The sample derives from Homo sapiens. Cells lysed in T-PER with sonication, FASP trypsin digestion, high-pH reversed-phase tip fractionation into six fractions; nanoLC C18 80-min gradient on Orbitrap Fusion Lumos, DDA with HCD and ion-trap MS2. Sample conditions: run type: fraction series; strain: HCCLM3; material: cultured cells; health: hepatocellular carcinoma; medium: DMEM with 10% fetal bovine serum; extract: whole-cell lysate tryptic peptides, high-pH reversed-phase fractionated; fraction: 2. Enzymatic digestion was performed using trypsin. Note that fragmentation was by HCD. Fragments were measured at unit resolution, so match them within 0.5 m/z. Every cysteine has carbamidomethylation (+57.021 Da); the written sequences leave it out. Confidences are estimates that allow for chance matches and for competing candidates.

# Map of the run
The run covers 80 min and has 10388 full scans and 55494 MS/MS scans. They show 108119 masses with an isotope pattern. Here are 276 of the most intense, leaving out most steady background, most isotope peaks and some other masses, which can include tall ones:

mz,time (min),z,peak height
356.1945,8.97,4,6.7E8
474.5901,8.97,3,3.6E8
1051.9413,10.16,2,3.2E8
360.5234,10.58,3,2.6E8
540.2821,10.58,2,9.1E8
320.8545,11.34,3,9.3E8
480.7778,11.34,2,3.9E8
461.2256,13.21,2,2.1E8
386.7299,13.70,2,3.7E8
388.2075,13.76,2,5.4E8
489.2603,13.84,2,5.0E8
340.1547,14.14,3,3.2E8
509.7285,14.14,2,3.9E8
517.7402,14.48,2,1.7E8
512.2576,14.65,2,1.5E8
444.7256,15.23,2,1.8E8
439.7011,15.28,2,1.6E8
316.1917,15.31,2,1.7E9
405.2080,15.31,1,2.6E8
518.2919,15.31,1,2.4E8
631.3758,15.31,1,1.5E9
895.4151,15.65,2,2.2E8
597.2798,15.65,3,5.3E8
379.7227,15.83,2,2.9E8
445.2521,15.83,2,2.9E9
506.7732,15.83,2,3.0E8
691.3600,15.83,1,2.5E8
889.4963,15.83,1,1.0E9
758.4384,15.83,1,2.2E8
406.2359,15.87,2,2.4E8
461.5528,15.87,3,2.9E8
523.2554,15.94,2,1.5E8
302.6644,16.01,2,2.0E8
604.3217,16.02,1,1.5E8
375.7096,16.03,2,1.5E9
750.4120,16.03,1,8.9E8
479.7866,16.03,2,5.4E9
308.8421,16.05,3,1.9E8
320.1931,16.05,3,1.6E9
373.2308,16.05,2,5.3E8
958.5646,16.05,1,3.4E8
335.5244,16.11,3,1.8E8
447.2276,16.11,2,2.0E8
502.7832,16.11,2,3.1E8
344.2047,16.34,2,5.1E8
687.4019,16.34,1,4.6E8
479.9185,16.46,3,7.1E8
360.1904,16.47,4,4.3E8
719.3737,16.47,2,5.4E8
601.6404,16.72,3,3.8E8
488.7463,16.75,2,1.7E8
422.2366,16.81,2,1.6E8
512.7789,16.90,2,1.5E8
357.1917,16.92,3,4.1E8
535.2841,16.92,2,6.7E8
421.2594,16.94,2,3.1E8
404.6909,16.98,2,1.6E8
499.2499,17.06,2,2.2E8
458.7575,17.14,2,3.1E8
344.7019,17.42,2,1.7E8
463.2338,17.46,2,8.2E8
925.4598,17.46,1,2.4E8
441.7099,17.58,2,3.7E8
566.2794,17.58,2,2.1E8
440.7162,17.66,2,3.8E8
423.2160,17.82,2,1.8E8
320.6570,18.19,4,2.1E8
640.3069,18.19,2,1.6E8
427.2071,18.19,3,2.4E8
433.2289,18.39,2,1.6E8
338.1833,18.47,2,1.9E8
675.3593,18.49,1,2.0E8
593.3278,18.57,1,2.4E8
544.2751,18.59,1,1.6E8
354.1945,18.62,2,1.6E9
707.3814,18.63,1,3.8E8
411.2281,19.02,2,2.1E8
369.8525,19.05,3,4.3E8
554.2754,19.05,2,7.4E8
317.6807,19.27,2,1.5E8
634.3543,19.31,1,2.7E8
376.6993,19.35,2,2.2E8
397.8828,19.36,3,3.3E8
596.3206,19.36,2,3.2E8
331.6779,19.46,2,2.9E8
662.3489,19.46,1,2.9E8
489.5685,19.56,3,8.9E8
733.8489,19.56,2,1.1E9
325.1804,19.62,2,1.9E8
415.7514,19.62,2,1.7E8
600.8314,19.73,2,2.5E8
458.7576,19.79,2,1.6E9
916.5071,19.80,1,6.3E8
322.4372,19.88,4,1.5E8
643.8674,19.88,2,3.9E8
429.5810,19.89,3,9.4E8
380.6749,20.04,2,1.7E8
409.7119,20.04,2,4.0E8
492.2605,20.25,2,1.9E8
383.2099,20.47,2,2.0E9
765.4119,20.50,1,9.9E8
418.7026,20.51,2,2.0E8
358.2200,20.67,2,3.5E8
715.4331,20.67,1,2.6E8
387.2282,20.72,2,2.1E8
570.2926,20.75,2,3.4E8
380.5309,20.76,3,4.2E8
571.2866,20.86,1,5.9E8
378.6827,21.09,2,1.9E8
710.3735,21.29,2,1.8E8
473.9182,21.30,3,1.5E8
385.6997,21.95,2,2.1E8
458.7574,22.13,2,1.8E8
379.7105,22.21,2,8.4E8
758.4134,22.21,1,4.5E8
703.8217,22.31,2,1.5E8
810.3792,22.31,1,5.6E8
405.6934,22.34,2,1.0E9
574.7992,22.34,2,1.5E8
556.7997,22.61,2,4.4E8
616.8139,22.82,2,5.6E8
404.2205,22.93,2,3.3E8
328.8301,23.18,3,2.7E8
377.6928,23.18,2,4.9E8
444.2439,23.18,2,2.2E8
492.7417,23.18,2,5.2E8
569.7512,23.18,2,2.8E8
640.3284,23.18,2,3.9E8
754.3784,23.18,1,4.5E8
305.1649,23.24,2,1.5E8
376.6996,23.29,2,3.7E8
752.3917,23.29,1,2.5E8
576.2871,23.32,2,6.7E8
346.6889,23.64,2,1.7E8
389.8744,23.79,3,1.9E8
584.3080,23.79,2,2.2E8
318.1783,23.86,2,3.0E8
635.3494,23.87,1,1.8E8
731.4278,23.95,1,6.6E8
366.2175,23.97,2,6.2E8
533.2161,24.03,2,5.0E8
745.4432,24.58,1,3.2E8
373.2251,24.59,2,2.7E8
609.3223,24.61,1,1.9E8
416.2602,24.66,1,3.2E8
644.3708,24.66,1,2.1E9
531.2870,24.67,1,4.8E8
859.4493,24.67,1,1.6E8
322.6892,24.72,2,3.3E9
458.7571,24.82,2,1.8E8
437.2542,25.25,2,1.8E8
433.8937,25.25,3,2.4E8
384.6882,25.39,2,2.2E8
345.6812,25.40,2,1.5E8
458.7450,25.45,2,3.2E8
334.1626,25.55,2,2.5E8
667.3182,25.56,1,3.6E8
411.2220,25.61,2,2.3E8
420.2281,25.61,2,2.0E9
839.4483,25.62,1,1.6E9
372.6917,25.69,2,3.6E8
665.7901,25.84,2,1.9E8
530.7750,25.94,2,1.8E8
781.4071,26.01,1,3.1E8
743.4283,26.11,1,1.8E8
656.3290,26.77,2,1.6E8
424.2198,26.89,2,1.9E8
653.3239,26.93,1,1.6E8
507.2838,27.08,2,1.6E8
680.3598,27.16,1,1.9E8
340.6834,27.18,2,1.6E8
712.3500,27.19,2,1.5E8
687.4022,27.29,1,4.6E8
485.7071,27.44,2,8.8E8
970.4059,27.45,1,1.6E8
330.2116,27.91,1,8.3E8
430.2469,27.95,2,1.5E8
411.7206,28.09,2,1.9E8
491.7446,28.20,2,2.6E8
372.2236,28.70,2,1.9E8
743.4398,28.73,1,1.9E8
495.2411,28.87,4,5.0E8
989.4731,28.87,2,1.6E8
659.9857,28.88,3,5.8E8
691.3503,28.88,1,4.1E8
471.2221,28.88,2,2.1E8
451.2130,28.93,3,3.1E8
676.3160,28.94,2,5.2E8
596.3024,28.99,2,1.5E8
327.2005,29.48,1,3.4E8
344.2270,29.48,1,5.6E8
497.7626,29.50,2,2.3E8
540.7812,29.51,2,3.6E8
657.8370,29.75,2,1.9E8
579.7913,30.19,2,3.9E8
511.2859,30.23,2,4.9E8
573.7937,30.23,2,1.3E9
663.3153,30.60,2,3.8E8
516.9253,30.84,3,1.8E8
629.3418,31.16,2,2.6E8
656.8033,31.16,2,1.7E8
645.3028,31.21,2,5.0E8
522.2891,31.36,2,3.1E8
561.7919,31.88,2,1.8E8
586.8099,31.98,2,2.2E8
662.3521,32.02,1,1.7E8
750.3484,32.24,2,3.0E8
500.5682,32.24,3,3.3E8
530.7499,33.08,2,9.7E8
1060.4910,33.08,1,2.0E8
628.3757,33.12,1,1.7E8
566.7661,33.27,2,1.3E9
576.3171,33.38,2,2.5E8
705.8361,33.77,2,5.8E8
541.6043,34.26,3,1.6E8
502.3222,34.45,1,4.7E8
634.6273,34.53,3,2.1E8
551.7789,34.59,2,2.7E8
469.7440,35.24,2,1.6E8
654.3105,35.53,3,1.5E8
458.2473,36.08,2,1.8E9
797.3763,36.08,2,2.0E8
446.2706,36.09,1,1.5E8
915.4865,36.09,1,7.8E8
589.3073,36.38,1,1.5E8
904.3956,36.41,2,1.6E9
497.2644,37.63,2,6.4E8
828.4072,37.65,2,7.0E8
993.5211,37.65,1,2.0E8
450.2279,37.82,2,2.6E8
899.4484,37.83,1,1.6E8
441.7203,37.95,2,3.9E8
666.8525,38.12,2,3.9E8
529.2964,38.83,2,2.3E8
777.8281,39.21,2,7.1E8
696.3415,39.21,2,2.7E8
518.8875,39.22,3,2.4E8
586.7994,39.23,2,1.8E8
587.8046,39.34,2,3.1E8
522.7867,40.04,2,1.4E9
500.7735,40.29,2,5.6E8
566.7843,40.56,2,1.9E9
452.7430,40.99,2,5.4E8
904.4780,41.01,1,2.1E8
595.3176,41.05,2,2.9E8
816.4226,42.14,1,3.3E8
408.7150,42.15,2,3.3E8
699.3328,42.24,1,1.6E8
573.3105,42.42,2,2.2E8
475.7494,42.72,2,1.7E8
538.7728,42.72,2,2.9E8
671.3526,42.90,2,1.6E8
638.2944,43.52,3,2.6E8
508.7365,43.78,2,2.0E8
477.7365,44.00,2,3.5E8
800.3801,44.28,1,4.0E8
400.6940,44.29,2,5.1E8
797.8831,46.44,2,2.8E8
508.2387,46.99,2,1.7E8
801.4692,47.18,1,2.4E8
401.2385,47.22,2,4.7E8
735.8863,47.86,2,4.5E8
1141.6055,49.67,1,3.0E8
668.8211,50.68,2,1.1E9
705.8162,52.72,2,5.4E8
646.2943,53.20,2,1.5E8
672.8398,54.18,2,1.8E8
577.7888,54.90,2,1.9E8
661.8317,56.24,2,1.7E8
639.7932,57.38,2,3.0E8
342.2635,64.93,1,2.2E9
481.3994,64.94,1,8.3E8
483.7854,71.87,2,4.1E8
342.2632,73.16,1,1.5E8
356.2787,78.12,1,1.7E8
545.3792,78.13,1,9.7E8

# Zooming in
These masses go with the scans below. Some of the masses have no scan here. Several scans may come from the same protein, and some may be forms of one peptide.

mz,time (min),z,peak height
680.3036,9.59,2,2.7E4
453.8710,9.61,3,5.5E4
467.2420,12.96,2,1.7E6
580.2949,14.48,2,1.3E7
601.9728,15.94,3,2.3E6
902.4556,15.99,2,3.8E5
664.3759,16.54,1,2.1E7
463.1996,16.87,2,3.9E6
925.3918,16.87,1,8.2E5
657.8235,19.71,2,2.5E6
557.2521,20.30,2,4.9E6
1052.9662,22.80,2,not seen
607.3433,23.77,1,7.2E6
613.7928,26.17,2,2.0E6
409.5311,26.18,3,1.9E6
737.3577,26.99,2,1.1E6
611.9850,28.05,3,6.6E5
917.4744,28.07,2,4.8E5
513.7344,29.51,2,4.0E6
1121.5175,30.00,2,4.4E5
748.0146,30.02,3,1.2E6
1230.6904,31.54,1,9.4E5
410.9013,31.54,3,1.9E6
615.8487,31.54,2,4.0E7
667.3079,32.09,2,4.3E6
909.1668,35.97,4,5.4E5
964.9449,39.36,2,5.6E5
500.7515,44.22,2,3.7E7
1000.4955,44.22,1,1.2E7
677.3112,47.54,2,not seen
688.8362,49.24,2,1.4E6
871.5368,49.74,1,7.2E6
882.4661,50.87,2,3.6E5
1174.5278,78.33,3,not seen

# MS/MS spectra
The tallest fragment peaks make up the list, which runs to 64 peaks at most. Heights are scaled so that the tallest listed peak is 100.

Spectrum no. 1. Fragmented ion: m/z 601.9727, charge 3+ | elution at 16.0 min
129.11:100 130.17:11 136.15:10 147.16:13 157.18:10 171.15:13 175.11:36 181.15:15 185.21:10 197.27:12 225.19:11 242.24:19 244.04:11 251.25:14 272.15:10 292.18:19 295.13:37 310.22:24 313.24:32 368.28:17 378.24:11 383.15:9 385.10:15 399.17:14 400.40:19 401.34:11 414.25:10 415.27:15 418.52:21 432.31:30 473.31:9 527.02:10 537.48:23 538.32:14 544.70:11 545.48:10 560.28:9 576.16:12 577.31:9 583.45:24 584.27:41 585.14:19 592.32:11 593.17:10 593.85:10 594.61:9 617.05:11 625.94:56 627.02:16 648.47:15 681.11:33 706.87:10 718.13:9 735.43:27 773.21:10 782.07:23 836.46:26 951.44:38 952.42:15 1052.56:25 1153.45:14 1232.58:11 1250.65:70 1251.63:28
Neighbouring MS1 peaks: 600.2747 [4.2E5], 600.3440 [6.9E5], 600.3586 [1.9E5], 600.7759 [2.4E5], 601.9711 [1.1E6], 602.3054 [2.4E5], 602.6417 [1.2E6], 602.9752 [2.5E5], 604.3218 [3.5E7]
Assigned peaks:
y1: 175.11
y3: 432.31
y5: 648.47
y6: 735.43
y7: 836.46
y8: 951.44
y9: 1052.56
y9²⁺: 527.02
y10: 1153.45
y11: 1250.65
y11²⁺: 625.94
y14²⁺: 782.07
b2: 242.24
y1-H2O: 157.18
y3-H2O: 414.25
y3-NH3: 415.27
y11-H2O: 1232.58
y12-H2O²⁺: 681.11
b2-NH3: 225.19
y8 isotope: 952.42
y11 isotope: 1251.63
What it could be:
- KLPSQPTTDTSTDKER [0.99]
From: Biorientation of chromosomes in cell division protein 1-like 1 (BOD1L1, Q8NFC6)

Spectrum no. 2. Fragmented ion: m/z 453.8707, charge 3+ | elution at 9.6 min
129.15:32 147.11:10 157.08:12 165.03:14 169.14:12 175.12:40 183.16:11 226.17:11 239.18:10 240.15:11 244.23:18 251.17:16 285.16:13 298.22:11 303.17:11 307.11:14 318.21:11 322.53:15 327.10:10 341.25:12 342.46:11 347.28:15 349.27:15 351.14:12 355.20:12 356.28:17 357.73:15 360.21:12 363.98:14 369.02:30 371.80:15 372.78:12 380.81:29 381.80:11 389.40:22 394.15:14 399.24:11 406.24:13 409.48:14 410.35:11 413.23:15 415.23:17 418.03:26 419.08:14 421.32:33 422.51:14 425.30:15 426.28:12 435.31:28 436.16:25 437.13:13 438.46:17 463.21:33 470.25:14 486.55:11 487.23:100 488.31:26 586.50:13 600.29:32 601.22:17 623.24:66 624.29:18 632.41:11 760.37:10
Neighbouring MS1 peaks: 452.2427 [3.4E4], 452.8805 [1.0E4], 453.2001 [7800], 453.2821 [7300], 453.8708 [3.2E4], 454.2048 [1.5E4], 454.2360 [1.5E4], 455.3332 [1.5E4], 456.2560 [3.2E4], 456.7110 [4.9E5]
Assigned peaks:
y1: 175.12
y3: 406.24
y4: 463.21
y5: 623.24
y6: 760.37
y6²⁺: 380.81
b4: 487.23
b5: 600.29
b6²⁺: 369.02
y1-H2O: 157.08
b2-H2O: 226.17
b3-NH3: 355.20
a1: 129.15
b2 or b4²⁺: 244.23
b4 isotope: 488.31
b5 isotope: 601.22
y5 isotope: 624.29
What it could be:
- RSQDLHCGACR [0.99]
From: Protein canopy homolog 2 (CNPY2, Q9Y2B0)

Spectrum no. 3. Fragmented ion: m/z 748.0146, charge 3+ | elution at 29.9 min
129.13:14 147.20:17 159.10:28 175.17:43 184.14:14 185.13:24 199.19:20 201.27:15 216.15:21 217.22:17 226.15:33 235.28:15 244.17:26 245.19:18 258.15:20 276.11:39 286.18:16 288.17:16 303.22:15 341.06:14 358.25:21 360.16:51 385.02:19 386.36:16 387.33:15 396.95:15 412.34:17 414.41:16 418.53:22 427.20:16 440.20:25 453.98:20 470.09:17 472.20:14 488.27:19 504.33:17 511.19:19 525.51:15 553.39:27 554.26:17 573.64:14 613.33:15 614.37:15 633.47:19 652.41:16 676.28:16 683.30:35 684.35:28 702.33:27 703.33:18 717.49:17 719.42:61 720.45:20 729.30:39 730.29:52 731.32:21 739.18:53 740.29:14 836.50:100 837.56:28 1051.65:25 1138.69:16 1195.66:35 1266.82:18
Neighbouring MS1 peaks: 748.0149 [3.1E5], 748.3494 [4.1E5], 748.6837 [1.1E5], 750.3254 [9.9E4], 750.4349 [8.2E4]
Assigned peaks:
y1: 175.17
y2: 303.22
y3: 440.20
y4: 553.39
y5: 652.41
y7: 836.50
y10: 1051.65
y11: 1138.69
y12: 1195.66
y13: 1266.82
b2: 244.17
b3: 358.25
y2-NH3: 286.18
b2-H2O: 226.15
b4-H2O: 427.20
a2: 216.15
y7 isotope: 837.56
What it could be:
- NENSEVDTSAGSGSAPSVLHQR [0.99]
From: Biorientation of chromosomes in cell division protein 1-like 1 (BOD1L1, Q8NFC6)

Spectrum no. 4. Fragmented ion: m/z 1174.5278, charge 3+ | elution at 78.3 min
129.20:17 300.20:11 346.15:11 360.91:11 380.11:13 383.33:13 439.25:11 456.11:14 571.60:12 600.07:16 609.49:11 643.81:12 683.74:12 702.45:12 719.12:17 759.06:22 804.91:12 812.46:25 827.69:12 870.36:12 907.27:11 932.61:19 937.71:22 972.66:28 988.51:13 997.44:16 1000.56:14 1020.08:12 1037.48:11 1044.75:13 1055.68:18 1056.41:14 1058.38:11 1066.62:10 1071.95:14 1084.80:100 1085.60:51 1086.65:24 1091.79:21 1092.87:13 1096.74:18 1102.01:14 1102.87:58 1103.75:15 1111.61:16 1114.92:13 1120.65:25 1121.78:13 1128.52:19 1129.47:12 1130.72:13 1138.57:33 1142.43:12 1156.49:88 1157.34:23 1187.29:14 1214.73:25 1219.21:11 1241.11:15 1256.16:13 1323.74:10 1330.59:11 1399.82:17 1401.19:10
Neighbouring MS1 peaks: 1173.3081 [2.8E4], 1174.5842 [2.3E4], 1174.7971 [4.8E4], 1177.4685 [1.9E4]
Assigned peaks: no ion series assigned
What it could be: no peptide assigned

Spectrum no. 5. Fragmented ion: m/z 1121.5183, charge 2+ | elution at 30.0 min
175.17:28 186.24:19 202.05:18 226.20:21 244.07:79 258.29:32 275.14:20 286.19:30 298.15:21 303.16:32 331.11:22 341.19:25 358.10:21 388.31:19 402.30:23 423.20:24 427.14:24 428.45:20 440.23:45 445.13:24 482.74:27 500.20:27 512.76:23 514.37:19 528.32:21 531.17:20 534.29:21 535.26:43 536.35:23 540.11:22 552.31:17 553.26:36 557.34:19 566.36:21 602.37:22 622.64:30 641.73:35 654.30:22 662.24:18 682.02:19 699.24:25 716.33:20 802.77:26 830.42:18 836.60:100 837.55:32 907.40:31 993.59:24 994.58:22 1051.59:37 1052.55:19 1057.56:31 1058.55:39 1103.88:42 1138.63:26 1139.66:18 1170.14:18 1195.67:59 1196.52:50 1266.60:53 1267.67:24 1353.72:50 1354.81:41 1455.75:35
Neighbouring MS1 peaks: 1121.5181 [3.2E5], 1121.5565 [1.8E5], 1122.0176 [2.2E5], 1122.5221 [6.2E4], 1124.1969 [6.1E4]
Same neutral mass as scan 3, in a different charge state and at about the same time. Shared peaks include that scan's y2, y3, y4, y7, y10, y11, y12 and y13.
Assigned peaks:
y1: 175.17
y2: 303.16
y3: 440.23
y4: 553.26
y7: 836.60
y8: 907.40
y9: 994.58
y10: 1051.59
y11: 1138.63
y12: 1195.67
y13: 1266.60
y14: 1353.72
b2: 244.07
b3: 358.10
b4: 445.13
y2-NH3: 286.19
y3-NH3: 423.20
y4-H2O: 535.26
b2-H2O: 226.20
b3-NH3: 341.19
b4-H2O: 427.14
y7 isotope: 837.55
y10 isotope: 1052.55
y11 isotope: 1139.66
y12 isotope: 1196.52
y13 isotope: 1267.67
y14 isotope: 1354.81
What it could be:
- NENSEVDTSAGSGSAPSVLHQR [0.99]
From: Biorientation of chromosomes in cell division protein 1-like 1 (BOD1L1, Q8NFC6)

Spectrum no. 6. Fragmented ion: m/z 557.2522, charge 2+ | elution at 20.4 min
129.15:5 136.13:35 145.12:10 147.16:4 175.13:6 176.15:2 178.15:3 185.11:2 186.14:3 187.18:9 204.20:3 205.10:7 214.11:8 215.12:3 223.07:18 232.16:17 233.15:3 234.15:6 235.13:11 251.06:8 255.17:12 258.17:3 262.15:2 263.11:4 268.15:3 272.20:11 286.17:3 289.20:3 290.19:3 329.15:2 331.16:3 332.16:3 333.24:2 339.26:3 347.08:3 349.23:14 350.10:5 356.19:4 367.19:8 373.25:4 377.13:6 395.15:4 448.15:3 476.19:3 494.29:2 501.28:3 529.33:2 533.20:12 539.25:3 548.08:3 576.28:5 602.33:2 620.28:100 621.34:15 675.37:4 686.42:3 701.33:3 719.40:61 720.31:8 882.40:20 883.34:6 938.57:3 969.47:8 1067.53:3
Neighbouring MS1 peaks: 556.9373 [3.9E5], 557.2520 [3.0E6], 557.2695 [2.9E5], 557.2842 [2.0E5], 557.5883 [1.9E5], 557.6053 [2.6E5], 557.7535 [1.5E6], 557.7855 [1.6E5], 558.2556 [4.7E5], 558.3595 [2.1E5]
Assigned peaks:
y1: 175.13
y2: 272.20
y3: 373.25
y4: 533.20
y5: 620.28
y6: 719.40
y7: 882.40
y8: 969.47
b2: 145.12
b3: 232.16
b4: 395.15
b5: 494.29
y2-NH3: 255.17
y3-NH3: 356.19
y5-H2O: 602.33
y6-H2O: 701.33
b3-H2O: 214.11
b4-H2O: 377.13
b5-H2O: 476.19
a3: 204.20
a4: 367.19
immonium Y: 136.13
y5 isotope: 621.34
y6 isotope: 720.31
y7 isotope: 883.34
What it could be:
- SGSYVSCTPR [0.99]
From: Disintegrin and metalloproteinase domain-containing protein 15 (ADAM15, Q13444)

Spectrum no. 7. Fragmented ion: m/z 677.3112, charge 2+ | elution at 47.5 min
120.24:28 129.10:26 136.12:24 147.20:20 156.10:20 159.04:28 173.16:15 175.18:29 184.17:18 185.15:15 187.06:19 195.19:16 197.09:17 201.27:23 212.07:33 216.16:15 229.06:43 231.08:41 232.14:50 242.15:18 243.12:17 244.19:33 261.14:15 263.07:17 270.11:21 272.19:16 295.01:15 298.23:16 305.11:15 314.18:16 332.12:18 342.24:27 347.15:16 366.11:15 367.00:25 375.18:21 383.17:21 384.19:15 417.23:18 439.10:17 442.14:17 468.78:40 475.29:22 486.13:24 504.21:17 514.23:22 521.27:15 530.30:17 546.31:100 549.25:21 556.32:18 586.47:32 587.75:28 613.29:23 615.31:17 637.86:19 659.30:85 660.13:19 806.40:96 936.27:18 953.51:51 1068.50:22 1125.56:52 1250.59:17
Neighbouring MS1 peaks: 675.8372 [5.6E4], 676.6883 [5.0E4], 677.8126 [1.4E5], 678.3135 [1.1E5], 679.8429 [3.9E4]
Assigned peaks:
y1: 175.18
y2: 232.14
y4: 475.29
y5: 546.31
y6: 659.30
y7: 806.40
y8: 953.51
y9: 1068.50
y10: 1125.56
b2: 229.06
b2-NH3: 212.07
b4-H2O: 383.17
b5-H2O: 530.30
immonium F: 120.24
y6 isotope: 660.13
What it could be:
- NNGDFFIANEGR [0.99]
From: Microspherule protein 1 (MCRS1, Q96EZ8)

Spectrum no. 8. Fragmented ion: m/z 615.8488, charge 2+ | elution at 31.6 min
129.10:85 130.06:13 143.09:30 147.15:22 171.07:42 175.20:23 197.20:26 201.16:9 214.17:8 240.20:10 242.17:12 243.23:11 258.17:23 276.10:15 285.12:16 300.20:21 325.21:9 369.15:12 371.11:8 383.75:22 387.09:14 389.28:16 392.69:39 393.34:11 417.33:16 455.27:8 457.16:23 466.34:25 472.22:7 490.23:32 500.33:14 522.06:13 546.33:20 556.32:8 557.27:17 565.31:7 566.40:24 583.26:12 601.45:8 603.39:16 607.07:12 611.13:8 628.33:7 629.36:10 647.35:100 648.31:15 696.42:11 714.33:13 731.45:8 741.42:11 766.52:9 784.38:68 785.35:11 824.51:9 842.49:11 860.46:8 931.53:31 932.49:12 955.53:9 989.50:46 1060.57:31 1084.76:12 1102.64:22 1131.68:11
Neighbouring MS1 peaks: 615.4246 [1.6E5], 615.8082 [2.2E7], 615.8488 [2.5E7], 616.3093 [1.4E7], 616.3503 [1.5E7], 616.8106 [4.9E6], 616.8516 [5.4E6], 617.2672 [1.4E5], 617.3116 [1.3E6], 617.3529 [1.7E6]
Assigned peaks:
y1: 147.15
y2: 276.10
y3: 389.28
y4: 490.23
y5: 603.39
y6: 731.45
y7: 860.46
y8: 989.50
y9: 1102.64
b2: 242.17
b4: 500.33
b5: 628.33
b6: 741.42
b7: 842.49
b8: 955.53
y1-H2O: 129.10
y2-H2O: 258.17
b7-H2O: 824.51
a2: 214.17
precursor-H2O²⁺: 607.07
What it could be:
- KIEEQLTLEK [0.99]
From: Leukocyte elastase inhibitor (SERPINB1, P30740)

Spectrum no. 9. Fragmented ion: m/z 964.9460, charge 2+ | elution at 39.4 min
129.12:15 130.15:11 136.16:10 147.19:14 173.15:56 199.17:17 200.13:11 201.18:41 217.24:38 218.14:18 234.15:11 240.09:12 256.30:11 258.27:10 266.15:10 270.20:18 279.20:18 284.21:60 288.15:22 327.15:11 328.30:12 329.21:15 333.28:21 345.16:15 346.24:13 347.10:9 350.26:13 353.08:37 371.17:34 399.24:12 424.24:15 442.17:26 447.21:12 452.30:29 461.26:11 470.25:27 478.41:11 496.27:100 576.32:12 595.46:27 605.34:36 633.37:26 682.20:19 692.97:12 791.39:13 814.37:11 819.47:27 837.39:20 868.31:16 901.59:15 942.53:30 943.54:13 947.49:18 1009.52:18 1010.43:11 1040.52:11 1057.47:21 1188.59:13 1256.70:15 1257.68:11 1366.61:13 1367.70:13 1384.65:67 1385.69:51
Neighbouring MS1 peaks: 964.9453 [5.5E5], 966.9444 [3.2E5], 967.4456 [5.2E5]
Assigned peaks:
y1: 147.19
y2: 218.14
y3: 346.24
y5: 576.32
y8: 819.47
y10: 1057.47
y11: 1188.59
y13: 1384.65
y13²⁺: 692.97
b2: 201.18
b3: 288.15
b9: 1009.52
y1-H2O: 129.12
y3-NH3: 329.21
y13-H2O: 1366.61
b3-H2O: 270.20
b4-H2O: 399.24
a2: 173.15
b9 isotope: 1010.43
y13-H2O isotope: 1367.70
y13 isotope: 1385.69
What it could be:
- SLSEQPVMDTATATEQAK with a sodium ion in place of a proton (+21.982 Da) (unlocalised) [0.90]
From: Negative elongation factor E (NELFE, P18615)

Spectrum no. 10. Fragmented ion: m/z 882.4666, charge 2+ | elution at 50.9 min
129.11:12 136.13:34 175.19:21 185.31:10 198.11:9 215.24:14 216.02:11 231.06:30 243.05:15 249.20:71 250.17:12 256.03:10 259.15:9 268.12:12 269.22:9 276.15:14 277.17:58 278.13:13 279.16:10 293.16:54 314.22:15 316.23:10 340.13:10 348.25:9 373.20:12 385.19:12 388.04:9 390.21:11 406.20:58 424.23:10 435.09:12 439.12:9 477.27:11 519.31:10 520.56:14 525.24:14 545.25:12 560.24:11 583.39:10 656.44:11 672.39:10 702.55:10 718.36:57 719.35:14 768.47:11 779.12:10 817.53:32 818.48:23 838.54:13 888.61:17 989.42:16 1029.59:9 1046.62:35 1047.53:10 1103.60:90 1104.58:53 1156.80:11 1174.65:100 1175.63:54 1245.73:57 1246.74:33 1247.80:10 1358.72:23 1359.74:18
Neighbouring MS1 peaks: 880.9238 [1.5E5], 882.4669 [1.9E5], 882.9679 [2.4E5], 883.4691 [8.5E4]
Assigned peaks:
y1: 175.19
y2: 276.15
y3: 390.21
y5: 560.24
y8: 817.53
y9: 888.61
y10: 989.42
y11: 1046.62
y12: 1103.60
y13: 1174.65
y14: 1245.73
y15: 1358.72
b2: 277.17
b3: 406.20
b4: 519.31
y3-NH3: 373.20
a2: 249.20
b2-H2O or y2-NH3: 259.15
y7 or b7: 718.36
immonium Y: 136.13
y11 isotope: 1047.53
y12 isotope: 1104.58
y13 isotope: 1175.63
y14 isotope: 1246.74
y15 isotope: 1359.74
What it could be:
- IYELAAGGTAVGTGLNTR [0.99]
From: Fumarate hydratase, mitochondrial (FH, P07954)

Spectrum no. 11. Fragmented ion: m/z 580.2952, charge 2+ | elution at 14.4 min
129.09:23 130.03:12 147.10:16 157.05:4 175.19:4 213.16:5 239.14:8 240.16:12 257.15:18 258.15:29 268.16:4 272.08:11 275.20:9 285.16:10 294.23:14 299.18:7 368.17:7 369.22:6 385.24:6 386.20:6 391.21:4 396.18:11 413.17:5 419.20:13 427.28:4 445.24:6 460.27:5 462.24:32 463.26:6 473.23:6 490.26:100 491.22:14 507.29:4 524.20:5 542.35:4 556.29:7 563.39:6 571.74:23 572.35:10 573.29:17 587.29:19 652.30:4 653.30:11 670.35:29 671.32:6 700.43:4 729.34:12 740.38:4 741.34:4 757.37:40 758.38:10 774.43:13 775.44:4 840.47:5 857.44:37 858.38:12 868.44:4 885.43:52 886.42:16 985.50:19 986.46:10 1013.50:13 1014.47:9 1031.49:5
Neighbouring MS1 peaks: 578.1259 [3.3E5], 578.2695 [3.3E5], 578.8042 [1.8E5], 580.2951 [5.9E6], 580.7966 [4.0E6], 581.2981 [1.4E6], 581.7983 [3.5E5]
Assigned peaks:
y1: 147.10
y2: 275.20
y4: 490.26
b4: 542.35
b5: 670.35
b6: 757.37
b7: 885.43
b8: 1013.50
y1-H2O: 129.09
y2-H2O: 257.15
y2-NH3: 258.15
y3-H2O: 385.24
y4-NH3: 473.23
b3-H2O: 396.18
b4-H2O: 524.20
b5-H2O: 652.30
b5-NH3: 653.30
b6-NH3: 740.38
b7-NH3: 868.44
a7: 857.44
a8: 985.50
y6-NH3 or a6: 729.34
y4 isotope: 491.22
b5 isotope: 671.32
b6 isotope: 758.38
b7 isotope: 886.42
b8 isotope: 1014.47
What it could be:
- YHIQQSQQK [0.95]
From: Sorting nexin-31 (SNX31, Q8N9S9)

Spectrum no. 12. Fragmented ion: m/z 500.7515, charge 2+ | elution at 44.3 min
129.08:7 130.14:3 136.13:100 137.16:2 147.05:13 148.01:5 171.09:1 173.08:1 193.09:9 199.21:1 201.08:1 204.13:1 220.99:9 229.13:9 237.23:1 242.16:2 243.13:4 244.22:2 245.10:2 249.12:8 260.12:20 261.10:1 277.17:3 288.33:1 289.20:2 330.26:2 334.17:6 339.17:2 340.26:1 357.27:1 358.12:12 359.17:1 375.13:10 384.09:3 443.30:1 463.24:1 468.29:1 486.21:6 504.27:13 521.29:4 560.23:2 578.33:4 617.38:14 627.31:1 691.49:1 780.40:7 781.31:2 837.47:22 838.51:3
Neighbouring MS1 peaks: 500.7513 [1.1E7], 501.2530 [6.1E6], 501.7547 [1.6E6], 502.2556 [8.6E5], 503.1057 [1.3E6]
Assigned peaks:
y1: 147.05
y2: 260.12
y3: 375.13
y4: 504.27
y5: 617.38
y6: 780.40
y7: 837.47
b2: 220.99
b3: 384.09
y1-H2O: 129.08
y2-H2O: 242.16
y2-NH3: 243.13
y3-NH3: 358.12
y4-H2O: 486.21
a2: 193.09
y3-NH3 isotope: 359.17
y6 isotope: 781.31
y7 isotope: 838.51
What it could be:
- YGYIEDLK [0.99]
From: Leukocyte elastase inhibitor (SERPINB1, P30740)

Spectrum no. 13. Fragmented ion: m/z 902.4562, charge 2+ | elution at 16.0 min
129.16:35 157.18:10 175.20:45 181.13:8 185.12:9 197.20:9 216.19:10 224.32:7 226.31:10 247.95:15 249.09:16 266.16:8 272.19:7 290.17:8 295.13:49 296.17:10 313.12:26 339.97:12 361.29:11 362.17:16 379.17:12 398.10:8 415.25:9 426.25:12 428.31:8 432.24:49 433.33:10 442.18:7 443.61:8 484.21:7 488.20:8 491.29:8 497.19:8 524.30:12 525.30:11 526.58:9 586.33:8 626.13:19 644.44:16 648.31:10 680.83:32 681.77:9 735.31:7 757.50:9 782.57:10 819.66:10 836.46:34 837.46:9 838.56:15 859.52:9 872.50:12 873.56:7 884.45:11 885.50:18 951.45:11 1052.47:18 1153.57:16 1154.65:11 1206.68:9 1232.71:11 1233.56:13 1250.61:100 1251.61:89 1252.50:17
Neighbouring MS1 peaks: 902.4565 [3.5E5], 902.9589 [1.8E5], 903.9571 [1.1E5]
The same neutral mass as scan 1, at another charge and at about the same time. The peaks in common include scan 1's y3, y5, y6, y7, y8, y9, y10 and y11.
Assigned peaks:
y1: 175.20
y3: 432.24
y5: 648.31
y6: 735.31
y7: 836.46
y8: 951.45
y9: 1052.47
y10: 1153.57
y11: 1250.61
y15²⁺: 838.56
b4: 426.25
y1-H2O: 157.18
y3-NH3: 415.25
y11-NH3: 1233.56
y12-H2O²⁺: 680.83
b2-H2O: 224.32
y3 isotope: 433.33
y7 isotope: 837.46
y10 isotope: 1154.65
y11 isotope: 1251.61
What it could be:
- KLPSQPTTDTSTDKER [0.99]
From: Biorientation of chromosomes in cell division protein 1-like 1 (BOD1L1, Q8NFC6)

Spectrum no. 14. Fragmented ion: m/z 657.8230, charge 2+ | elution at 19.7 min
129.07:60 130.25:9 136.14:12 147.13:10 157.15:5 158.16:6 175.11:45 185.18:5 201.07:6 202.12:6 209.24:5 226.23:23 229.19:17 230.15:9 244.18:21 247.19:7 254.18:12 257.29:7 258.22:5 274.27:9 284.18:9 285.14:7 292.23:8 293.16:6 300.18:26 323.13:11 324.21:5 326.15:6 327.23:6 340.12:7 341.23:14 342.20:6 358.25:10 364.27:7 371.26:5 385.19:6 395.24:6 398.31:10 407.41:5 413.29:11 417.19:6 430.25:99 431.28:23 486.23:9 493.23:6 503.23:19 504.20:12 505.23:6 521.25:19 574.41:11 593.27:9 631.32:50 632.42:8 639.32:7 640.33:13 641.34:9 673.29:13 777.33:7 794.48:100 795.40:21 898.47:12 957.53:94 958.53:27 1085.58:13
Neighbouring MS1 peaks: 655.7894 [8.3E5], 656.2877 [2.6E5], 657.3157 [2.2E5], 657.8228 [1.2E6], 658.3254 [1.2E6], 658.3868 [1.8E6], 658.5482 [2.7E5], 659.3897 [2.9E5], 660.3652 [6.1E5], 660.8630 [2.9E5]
Assigned peaks:
y1: 175.11
y2: 274.27
y5: 574.41
y6: 631.32
y7: 794.48
y8: 957.53
y9: 1085.58
b4: 521.25
y1-H2O: 157.15
y1-NH3: 158.16
y2-NH3: 257.29
y4-NH3: 486.23
y7-NH3: 777.33
b3-H2O: 340.12
b3-NH3: 341.23
a4: 493.23
b3 or y3-NH3: 358.25
b4-H2O or y4: 503.23
immonium Y: 136.14
y6 isotope: 632.42
y7 isotope: 795.40
y8 isotope: 958.53
What it could be:
- NDKYYGAQTVR [0.99]
From: Fumarate hydratase, mitochondrial (FH, P07954)

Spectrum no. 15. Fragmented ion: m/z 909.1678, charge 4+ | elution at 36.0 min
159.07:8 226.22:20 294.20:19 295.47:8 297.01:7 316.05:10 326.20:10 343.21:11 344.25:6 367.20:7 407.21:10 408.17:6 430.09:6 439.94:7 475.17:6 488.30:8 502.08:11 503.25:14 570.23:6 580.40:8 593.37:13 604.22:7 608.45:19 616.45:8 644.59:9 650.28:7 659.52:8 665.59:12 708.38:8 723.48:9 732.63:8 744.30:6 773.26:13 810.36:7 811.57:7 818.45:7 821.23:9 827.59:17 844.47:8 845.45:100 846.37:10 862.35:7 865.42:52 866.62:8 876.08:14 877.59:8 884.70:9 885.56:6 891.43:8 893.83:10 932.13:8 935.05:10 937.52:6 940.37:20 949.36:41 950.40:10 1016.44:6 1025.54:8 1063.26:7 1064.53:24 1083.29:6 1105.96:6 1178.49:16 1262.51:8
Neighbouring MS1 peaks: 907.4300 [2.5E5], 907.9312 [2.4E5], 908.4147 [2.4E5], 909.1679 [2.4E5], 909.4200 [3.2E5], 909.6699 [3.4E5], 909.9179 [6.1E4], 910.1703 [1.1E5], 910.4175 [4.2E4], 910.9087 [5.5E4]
Assigned peaks:
y3: 343.21
y4: 430.09
y6: 644.59
b6: 608.45
b9²⁺: 475.17
b10: 1064.53
b12: 1178.49
b19³⁺: 665.59
b24²⁺: 1262.51
y3-NH3: 326.20
b17-H2O²⁺: 876.08
a6: 580.40
b25³⁺ or b17²⁺: 884.70
b18-NH3²⁺ or b18-H2O²⁺: 940.37
b9 or b18²⁺: 949.36
What it could be:
- RLLGPAPEDDGGHNDHSQPQASQDQDSHTLSPQV [0.90]
From: Zinc finger protein 592 (ZNF592, Q92610)

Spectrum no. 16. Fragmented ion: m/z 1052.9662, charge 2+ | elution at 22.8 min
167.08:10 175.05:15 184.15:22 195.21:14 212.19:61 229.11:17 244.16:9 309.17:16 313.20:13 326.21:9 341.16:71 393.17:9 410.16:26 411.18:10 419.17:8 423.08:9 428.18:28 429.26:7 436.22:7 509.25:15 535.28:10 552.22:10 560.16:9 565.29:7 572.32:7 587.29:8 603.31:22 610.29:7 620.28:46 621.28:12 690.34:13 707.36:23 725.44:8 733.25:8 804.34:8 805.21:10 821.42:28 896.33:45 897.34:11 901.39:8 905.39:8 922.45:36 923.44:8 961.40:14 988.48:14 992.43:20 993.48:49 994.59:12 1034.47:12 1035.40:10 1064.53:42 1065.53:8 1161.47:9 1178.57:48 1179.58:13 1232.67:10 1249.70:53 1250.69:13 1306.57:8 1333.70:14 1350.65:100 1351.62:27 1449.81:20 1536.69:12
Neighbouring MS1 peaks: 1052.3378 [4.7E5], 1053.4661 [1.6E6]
Assigned peaks:
y1: 175.05
y3: 436.22
y5: 620.28
y6: 707.36
y7: 821.42
y8: 922.45
y9: 993.48
y10: 1064.53
y11: 1178.57
y12: 1249.70
y13: 1350.65
y14: 1449.81
y14²⁺: 725.44
y15: 1536.69
b2: 229.11
b3: 326.21
y3-NH3: 419.17
y5-NH3: 603.31
y6-NH3: 690.34
y7-NH3: 804.34
y8-NH3: 905.39
y11-NH3: 1161.47
y12-NH3: 1232.67
y13-NH3: 1333.70
b2-NH3: 212.19
b3-NH3: 309.17
b4-NH3: 423.08
b5-NH3: 552.22
y5 isotope: 621.28
y8 isotope: 923.44
y9 isotope: 994.59
y10 isotope: 1065.53
y11 isotope: 1179.58
y12 isotope: 1250.69
y13 isotope: 1351.62
What it could be:
- NNPNESVTANAATNSPSCTR [0.99]
From: Selenocysteine insertion sequence-binding protein 2 (SECISBP2, Q96T21)

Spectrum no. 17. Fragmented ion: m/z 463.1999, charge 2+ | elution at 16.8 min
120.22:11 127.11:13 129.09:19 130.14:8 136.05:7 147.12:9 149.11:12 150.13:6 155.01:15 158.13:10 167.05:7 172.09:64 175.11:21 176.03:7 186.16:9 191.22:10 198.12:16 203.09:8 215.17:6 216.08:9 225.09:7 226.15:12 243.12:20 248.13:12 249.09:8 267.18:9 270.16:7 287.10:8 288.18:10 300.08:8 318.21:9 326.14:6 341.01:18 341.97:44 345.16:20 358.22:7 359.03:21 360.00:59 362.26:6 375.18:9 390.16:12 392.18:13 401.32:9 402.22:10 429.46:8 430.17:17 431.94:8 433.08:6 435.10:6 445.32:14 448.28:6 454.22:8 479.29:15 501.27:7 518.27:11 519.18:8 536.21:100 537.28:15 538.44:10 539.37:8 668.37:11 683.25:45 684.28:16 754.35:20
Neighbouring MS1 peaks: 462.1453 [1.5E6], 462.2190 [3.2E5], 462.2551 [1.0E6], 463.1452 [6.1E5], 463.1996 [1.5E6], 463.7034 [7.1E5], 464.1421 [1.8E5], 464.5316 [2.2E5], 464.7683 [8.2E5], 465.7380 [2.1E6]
Assigned peaks:
y1: 175.11
y3: 392.18
y4: 479.29
y5: 536.21
y6: 683.25
y6²⁺: 341.97
y7: 754.35
b2: 172.09
b3: 243.12
b4: 390.16
y1-NH3: 158.13
y3-NH3: 375.18
b2-NH3: 155.01
b3-H2O: 225.09
b3-NH3: 226.15
b5-NH3: 430.17
a4: 362.26
precursor-H2O²⁺: 454.22
immonium F: 120.22
y5 isotope: 537.28
y6 isotope: 684.28
What it could be:
- GNAFGSCGR [0.99]
From: Disintegrin and metalloproteinase domain-containing protein 15 (ADAM15, Q13444)

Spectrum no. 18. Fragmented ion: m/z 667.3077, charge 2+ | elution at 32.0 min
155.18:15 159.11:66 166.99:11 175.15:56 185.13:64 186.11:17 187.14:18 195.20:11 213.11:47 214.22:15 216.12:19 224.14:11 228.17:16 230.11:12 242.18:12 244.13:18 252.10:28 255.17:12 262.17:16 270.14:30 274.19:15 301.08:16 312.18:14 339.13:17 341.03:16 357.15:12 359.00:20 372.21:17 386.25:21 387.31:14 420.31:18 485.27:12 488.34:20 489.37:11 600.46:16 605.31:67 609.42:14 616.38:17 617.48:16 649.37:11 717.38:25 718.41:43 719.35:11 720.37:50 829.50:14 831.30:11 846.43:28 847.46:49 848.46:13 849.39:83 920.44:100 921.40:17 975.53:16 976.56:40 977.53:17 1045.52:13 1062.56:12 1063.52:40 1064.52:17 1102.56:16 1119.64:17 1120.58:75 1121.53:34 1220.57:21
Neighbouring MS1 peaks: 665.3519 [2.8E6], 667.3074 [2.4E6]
Assigned peaks:
y1: 175.15
y2: 262.17
y4: 420.31
y6: 605.31
y7: 720.37
y8: 849.39
y9: 920.44
y12: 1220.57
b3: 228.17
b5: 485.27
y2-H2O: 244.13
a4: 386.25
immonium W: 159.11
y9 isotope: 921.40
What it could be:
- LGGWAEDGQSASR [0.99]
From: Autophagy-related protein 9A (ATG9A, Q7Z3C6)

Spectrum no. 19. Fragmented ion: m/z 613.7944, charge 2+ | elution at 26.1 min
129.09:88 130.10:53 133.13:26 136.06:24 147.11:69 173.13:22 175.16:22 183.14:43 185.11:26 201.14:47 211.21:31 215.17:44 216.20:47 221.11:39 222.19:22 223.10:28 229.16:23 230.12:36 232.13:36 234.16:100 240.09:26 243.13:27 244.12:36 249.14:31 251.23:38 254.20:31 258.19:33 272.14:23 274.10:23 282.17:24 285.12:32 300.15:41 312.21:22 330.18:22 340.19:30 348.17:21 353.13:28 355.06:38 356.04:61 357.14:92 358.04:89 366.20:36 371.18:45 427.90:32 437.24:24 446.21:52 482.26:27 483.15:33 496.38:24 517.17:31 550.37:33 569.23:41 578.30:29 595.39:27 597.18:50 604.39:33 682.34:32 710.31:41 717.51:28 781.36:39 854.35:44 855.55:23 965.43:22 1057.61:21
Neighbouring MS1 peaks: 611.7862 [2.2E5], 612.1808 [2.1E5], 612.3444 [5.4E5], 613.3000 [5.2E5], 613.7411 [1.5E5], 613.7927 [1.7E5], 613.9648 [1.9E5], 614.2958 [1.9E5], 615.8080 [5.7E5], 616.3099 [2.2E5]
Assigned peaks:
y1: 147.11
y2: 234.16
y4: 446.21
y5: 517.17
y10²⁺: 578.30
b2: 232.13
b5: 597.18
b6: 710.31
b7: 781.36
y1-H2O: 129.09
a9: 965.43
What it could be:
- ACLDHLAPDSK [0.99]
From: Ras GTPase-activating-like protein IQGAP3 (IQGAP3, Q86VI3)

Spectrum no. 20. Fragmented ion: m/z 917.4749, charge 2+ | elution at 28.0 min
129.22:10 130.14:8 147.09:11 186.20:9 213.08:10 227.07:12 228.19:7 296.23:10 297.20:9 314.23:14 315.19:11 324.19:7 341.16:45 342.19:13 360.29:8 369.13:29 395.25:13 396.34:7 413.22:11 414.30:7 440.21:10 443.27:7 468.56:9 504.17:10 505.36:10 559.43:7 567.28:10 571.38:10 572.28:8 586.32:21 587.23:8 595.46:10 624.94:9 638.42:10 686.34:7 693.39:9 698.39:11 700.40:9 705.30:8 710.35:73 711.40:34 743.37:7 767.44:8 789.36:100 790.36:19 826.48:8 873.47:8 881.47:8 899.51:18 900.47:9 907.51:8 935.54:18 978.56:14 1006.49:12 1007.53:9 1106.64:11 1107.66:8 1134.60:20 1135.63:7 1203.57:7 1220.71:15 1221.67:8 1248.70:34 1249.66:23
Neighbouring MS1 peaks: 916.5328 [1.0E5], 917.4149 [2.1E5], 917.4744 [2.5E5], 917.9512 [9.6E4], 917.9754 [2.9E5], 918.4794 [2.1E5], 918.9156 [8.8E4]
Assigned peaks:
y1: 147.09
y3: 360.29
y5: 586.32
y6: 700.40
y8: 899.51
b3: 369.13
b5: 595.46
b6: 710.35
b7: 767.44
b9: 935.54
b10: 1006.49
b11: 1134.60
b12: 1248.70
b12²⁺: 624.94
y8-H2O: 881.47
b6-NH3: 693.39
a1: 129.22
a3: 341.16
a5: 567.28
a9: 907.51
a10: 978.56
a11 or y11-H2O: 1106.64
y5 isotope: 587.23
b6 isotope: 711.40
y8 isotope: 900.47
b10 isotope: 1007.53
b11 isotope: 1135.63
b12 isotope: 1249.66
What it could be:
- RVIPEDGPAAQNPENVK [0.99]
From: 2-oxoglutarate dehydrogenase complex component E1 (OGDH, Q02218)

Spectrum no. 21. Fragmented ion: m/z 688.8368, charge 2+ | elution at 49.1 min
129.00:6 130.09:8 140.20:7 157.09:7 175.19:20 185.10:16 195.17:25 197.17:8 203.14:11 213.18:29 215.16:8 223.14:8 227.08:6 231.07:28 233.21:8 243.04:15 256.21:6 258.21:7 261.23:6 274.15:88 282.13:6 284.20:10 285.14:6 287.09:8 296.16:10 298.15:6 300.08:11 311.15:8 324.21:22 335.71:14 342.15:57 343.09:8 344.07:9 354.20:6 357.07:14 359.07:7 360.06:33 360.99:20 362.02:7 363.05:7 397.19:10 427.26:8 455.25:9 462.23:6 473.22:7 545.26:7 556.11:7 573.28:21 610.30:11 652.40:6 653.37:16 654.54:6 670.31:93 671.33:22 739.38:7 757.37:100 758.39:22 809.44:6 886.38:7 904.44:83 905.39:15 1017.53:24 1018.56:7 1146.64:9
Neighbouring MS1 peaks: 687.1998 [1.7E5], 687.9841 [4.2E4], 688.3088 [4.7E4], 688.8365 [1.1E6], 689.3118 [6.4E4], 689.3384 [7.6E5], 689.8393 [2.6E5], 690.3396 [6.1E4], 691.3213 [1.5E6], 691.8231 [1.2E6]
Assigned peaks:
y1: 175.19
y2: 274.15
y5: 573.28
y6: 670.31
y6²⁺: 335.71
y7: 757.37
y8: 904.44
y9: 1017.53
y10: 1146.64
b2: 231.07
b3: 360.06
b4: 473.22
y1-H2O: 157.09
y2-H2O: 256.21
y6-H2O: 652.40
y6-NH3: 653.37
y7-H2O: 739.38
y8-H2O: 886.38
b2-H2O: 213.18
b3-H2O: 342.15
b4-H2O: 455.25
a2: 203.14
y6-NH3 isotope: 654.54
y6 isotope: 671.33
y7 isotope: 758.39
y8 isotope: 905.39
y9 isotope: 1018.56
What it could be:
- ETELFSPPSDVR [0.99]
From: tRNA (guanine(37)-N(1))-methyltransferase (TRMT5, Q32P41)

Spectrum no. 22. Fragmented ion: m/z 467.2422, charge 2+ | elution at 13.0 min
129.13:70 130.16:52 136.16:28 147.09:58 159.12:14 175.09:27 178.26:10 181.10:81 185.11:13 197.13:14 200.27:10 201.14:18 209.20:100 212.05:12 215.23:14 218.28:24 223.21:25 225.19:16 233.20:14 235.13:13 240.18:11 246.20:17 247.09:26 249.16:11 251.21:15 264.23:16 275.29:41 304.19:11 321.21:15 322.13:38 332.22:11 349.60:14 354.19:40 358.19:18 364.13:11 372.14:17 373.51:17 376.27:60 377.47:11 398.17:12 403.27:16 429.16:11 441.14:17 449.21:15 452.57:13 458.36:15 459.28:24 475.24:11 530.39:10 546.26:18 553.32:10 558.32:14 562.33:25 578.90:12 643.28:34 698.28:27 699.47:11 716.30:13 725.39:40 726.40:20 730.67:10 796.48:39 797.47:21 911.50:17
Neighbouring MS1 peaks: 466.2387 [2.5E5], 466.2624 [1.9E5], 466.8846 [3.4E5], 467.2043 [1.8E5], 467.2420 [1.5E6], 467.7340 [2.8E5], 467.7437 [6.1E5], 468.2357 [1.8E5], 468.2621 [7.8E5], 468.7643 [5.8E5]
Assigned peaks:
y1: 147.09
y2: 218.28
y3: 275.29
y4: 376.27
y5: 475.24
y6: 562.33
y7: 725.39
y8: 796.48
b2: 209.20
b3: 372.14
b4: 459.28
b5: 558.32
b7: 716.30
y1-H2O: 129.13
y2-NH3: 201.14
b3-H2O: 354.19
a2: 181.10
immonium Y: 136.16
y4 isotope: 377.47
y7 isotope: 726.40
y8 isotope: 797.47
What it could be:
- HAYSVTGAK [0.99]
From: Calpain-1 catalytic subunit (CAPN1, P07384)

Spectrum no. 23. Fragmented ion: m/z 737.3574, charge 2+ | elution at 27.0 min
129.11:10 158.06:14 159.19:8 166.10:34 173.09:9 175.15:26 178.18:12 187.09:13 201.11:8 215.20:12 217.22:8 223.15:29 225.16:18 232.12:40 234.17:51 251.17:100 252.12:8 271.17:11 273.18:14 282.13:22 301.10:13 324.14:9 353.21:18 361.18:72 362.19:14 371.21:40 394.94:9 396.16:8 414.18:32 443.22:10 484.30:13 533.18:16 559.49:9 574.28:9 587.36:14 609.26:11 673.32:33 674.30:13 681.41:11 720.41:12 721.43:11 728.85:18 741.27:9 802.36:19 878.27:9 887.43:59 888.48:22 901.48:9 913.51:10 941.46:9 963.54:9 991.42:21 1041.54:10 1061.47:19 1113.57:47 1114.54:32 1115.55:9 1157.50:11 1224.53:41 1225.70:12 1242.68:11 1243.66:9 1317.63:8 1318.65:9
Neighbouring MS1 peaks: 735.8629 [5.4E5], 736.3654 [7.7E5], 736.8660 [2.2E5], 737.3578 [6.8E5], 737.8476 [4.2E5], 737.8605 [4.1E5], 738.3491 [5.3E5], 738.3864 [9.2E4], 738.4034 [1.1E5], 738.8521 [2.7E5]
Assigned peaks:
y1: 175.15
y2: 232.12
y3: 361.18
y5: 533.18
y8: 887.43
b2: 187.09
b5: 587.36
b8: 941.46
b10: 1113.57
b11: 1242.68
y10-NH3: 1157.50
b3-H2O: 282.13
b11-H2O: 1224.53
a8: 913.51
y3 isotope: 362.19
y8 isotope: 888.48
b10 isotope: 1114.54
b11-H2O isotope: 1225.70
b11 isotope: 1243.66
What it could be:
- VSLMRPQEGDEGR [0.99]
From: Isoform 4 of Anthrax toxin receptor 2 (ANTXR2, P58335-4)

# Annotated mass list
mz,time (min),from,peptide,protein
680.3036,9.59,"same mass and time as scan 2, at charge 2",RSQDLHCGACR,CNPY2
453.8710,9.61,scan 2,RSQDLHCGACR,CNPY2
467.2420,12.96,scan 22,HAYSVTGAK,CAPN1
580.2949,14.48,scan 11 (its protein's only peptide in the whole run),YHIQQSQQK,SNX31 (rests on one peptide)
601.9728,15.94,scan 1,KLPSQPTTDTSTDKER,BOD1L1
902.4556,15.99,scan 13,KLPSQPTTDTSTDKER,BOD1L1
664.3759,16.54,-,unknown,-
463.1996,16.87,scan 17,GNAFGSCGR,ADAM15
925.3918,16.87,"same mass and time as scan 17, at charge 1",GNAFGSCGR,ADAM15
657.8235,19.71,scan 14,NDKYYGAQTVR,FH
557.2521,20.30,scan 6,SGSYVSCTPR,ADAM15
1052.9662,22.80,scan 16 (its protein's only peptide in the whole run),NNPNESVTANAATNSPSCTR,SECISBP2 (rests on one peptide)
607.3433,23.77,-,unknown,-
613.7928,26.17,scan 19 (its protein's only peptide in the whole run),ACLDHLAPDSK,IQGAP3 (rests on one peptide)
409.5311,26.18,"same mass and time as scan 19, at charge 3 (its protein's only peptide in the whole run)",ACLDHLAPDSK,IQGAP3 (rests on one peptide)
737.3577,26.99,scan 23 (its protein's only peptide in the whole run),VSLMRPQEGDEGR,ANTXR2 (rests on one peptide)
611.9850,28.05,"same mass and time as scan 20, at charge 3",RVIPEDGPAAQNPENVK,OGDH
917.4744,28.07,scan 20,RVIPEDGPAAQNPENVK,OGDH
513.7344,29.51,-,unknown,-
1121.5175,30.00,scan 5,NENSEVDTSAGSGSAPSVLHQR,BOD1L1
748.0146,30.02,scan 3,NENSEVDTSAGSGSAPSVLHQR,BOD1L1
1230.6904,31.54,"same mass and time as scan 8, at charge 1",KIEEQLTLEK,SERPINB1
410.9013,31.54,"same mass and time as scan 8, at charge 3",KIEEQLTLEK,SERPINB1
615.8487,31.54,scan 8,KIEEQLTLEK,SERPINB1
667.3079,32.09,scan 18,LGGWAEDGQSASR,ATG9A
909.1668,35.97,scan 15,RLLGPAPEDDGGHNDHSQPQASQDQDSHTLSPQV,ZNF592
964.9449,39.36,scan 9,"SLSEQPVMDTATATEQAK, carrying a sodium ion in place of a proton (+21.982 Da) at an undetermined site",NELFE
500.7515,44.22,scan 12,YGYIEDLK,SERPINB1
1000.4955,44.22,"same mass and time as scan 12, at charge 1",YGYIEDLK,SERPINB1
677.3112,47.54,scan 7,NNGDFFIANEGR,MCRS1
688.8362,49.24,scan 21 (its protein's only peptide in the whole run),ETELFSPPSDVR,TRMT5 (rests on one peptide)
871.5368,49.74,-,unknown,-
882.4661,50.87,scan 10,IYELAAGGTAVGTGLNTR,FH
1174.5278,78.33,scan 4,unknown,-

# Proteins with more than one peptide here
- Scans 1, 3, 5 and 13: 2 peptides of Biorientation of chromosomes in cell division protein 1-like 1 (BOD1L1, Q8NFC6). These scans cover residues 236-251 and 1477-1498 of its 3051 residues.
- Scans 6 and 17: 2 peptides of Disintegrin and metalloproteinase domain-containing protein 15 (ADAM15, Q13444). These scans cover residues 554-562 and 565-574 of its 863 residues.
- Scans 8 and 12: 2 peptides of Leukocyte elastase inhibitor (SERPINB1, P30740). These scans cover residues 206-213 and 245-254 of its 379 residues.
- Scans 10 and 14: 2 peptides of Fumarate hydratase, mitochondrial (FH, P07954). These scans cover residues 64-74 and 269-286 of its 510 residues.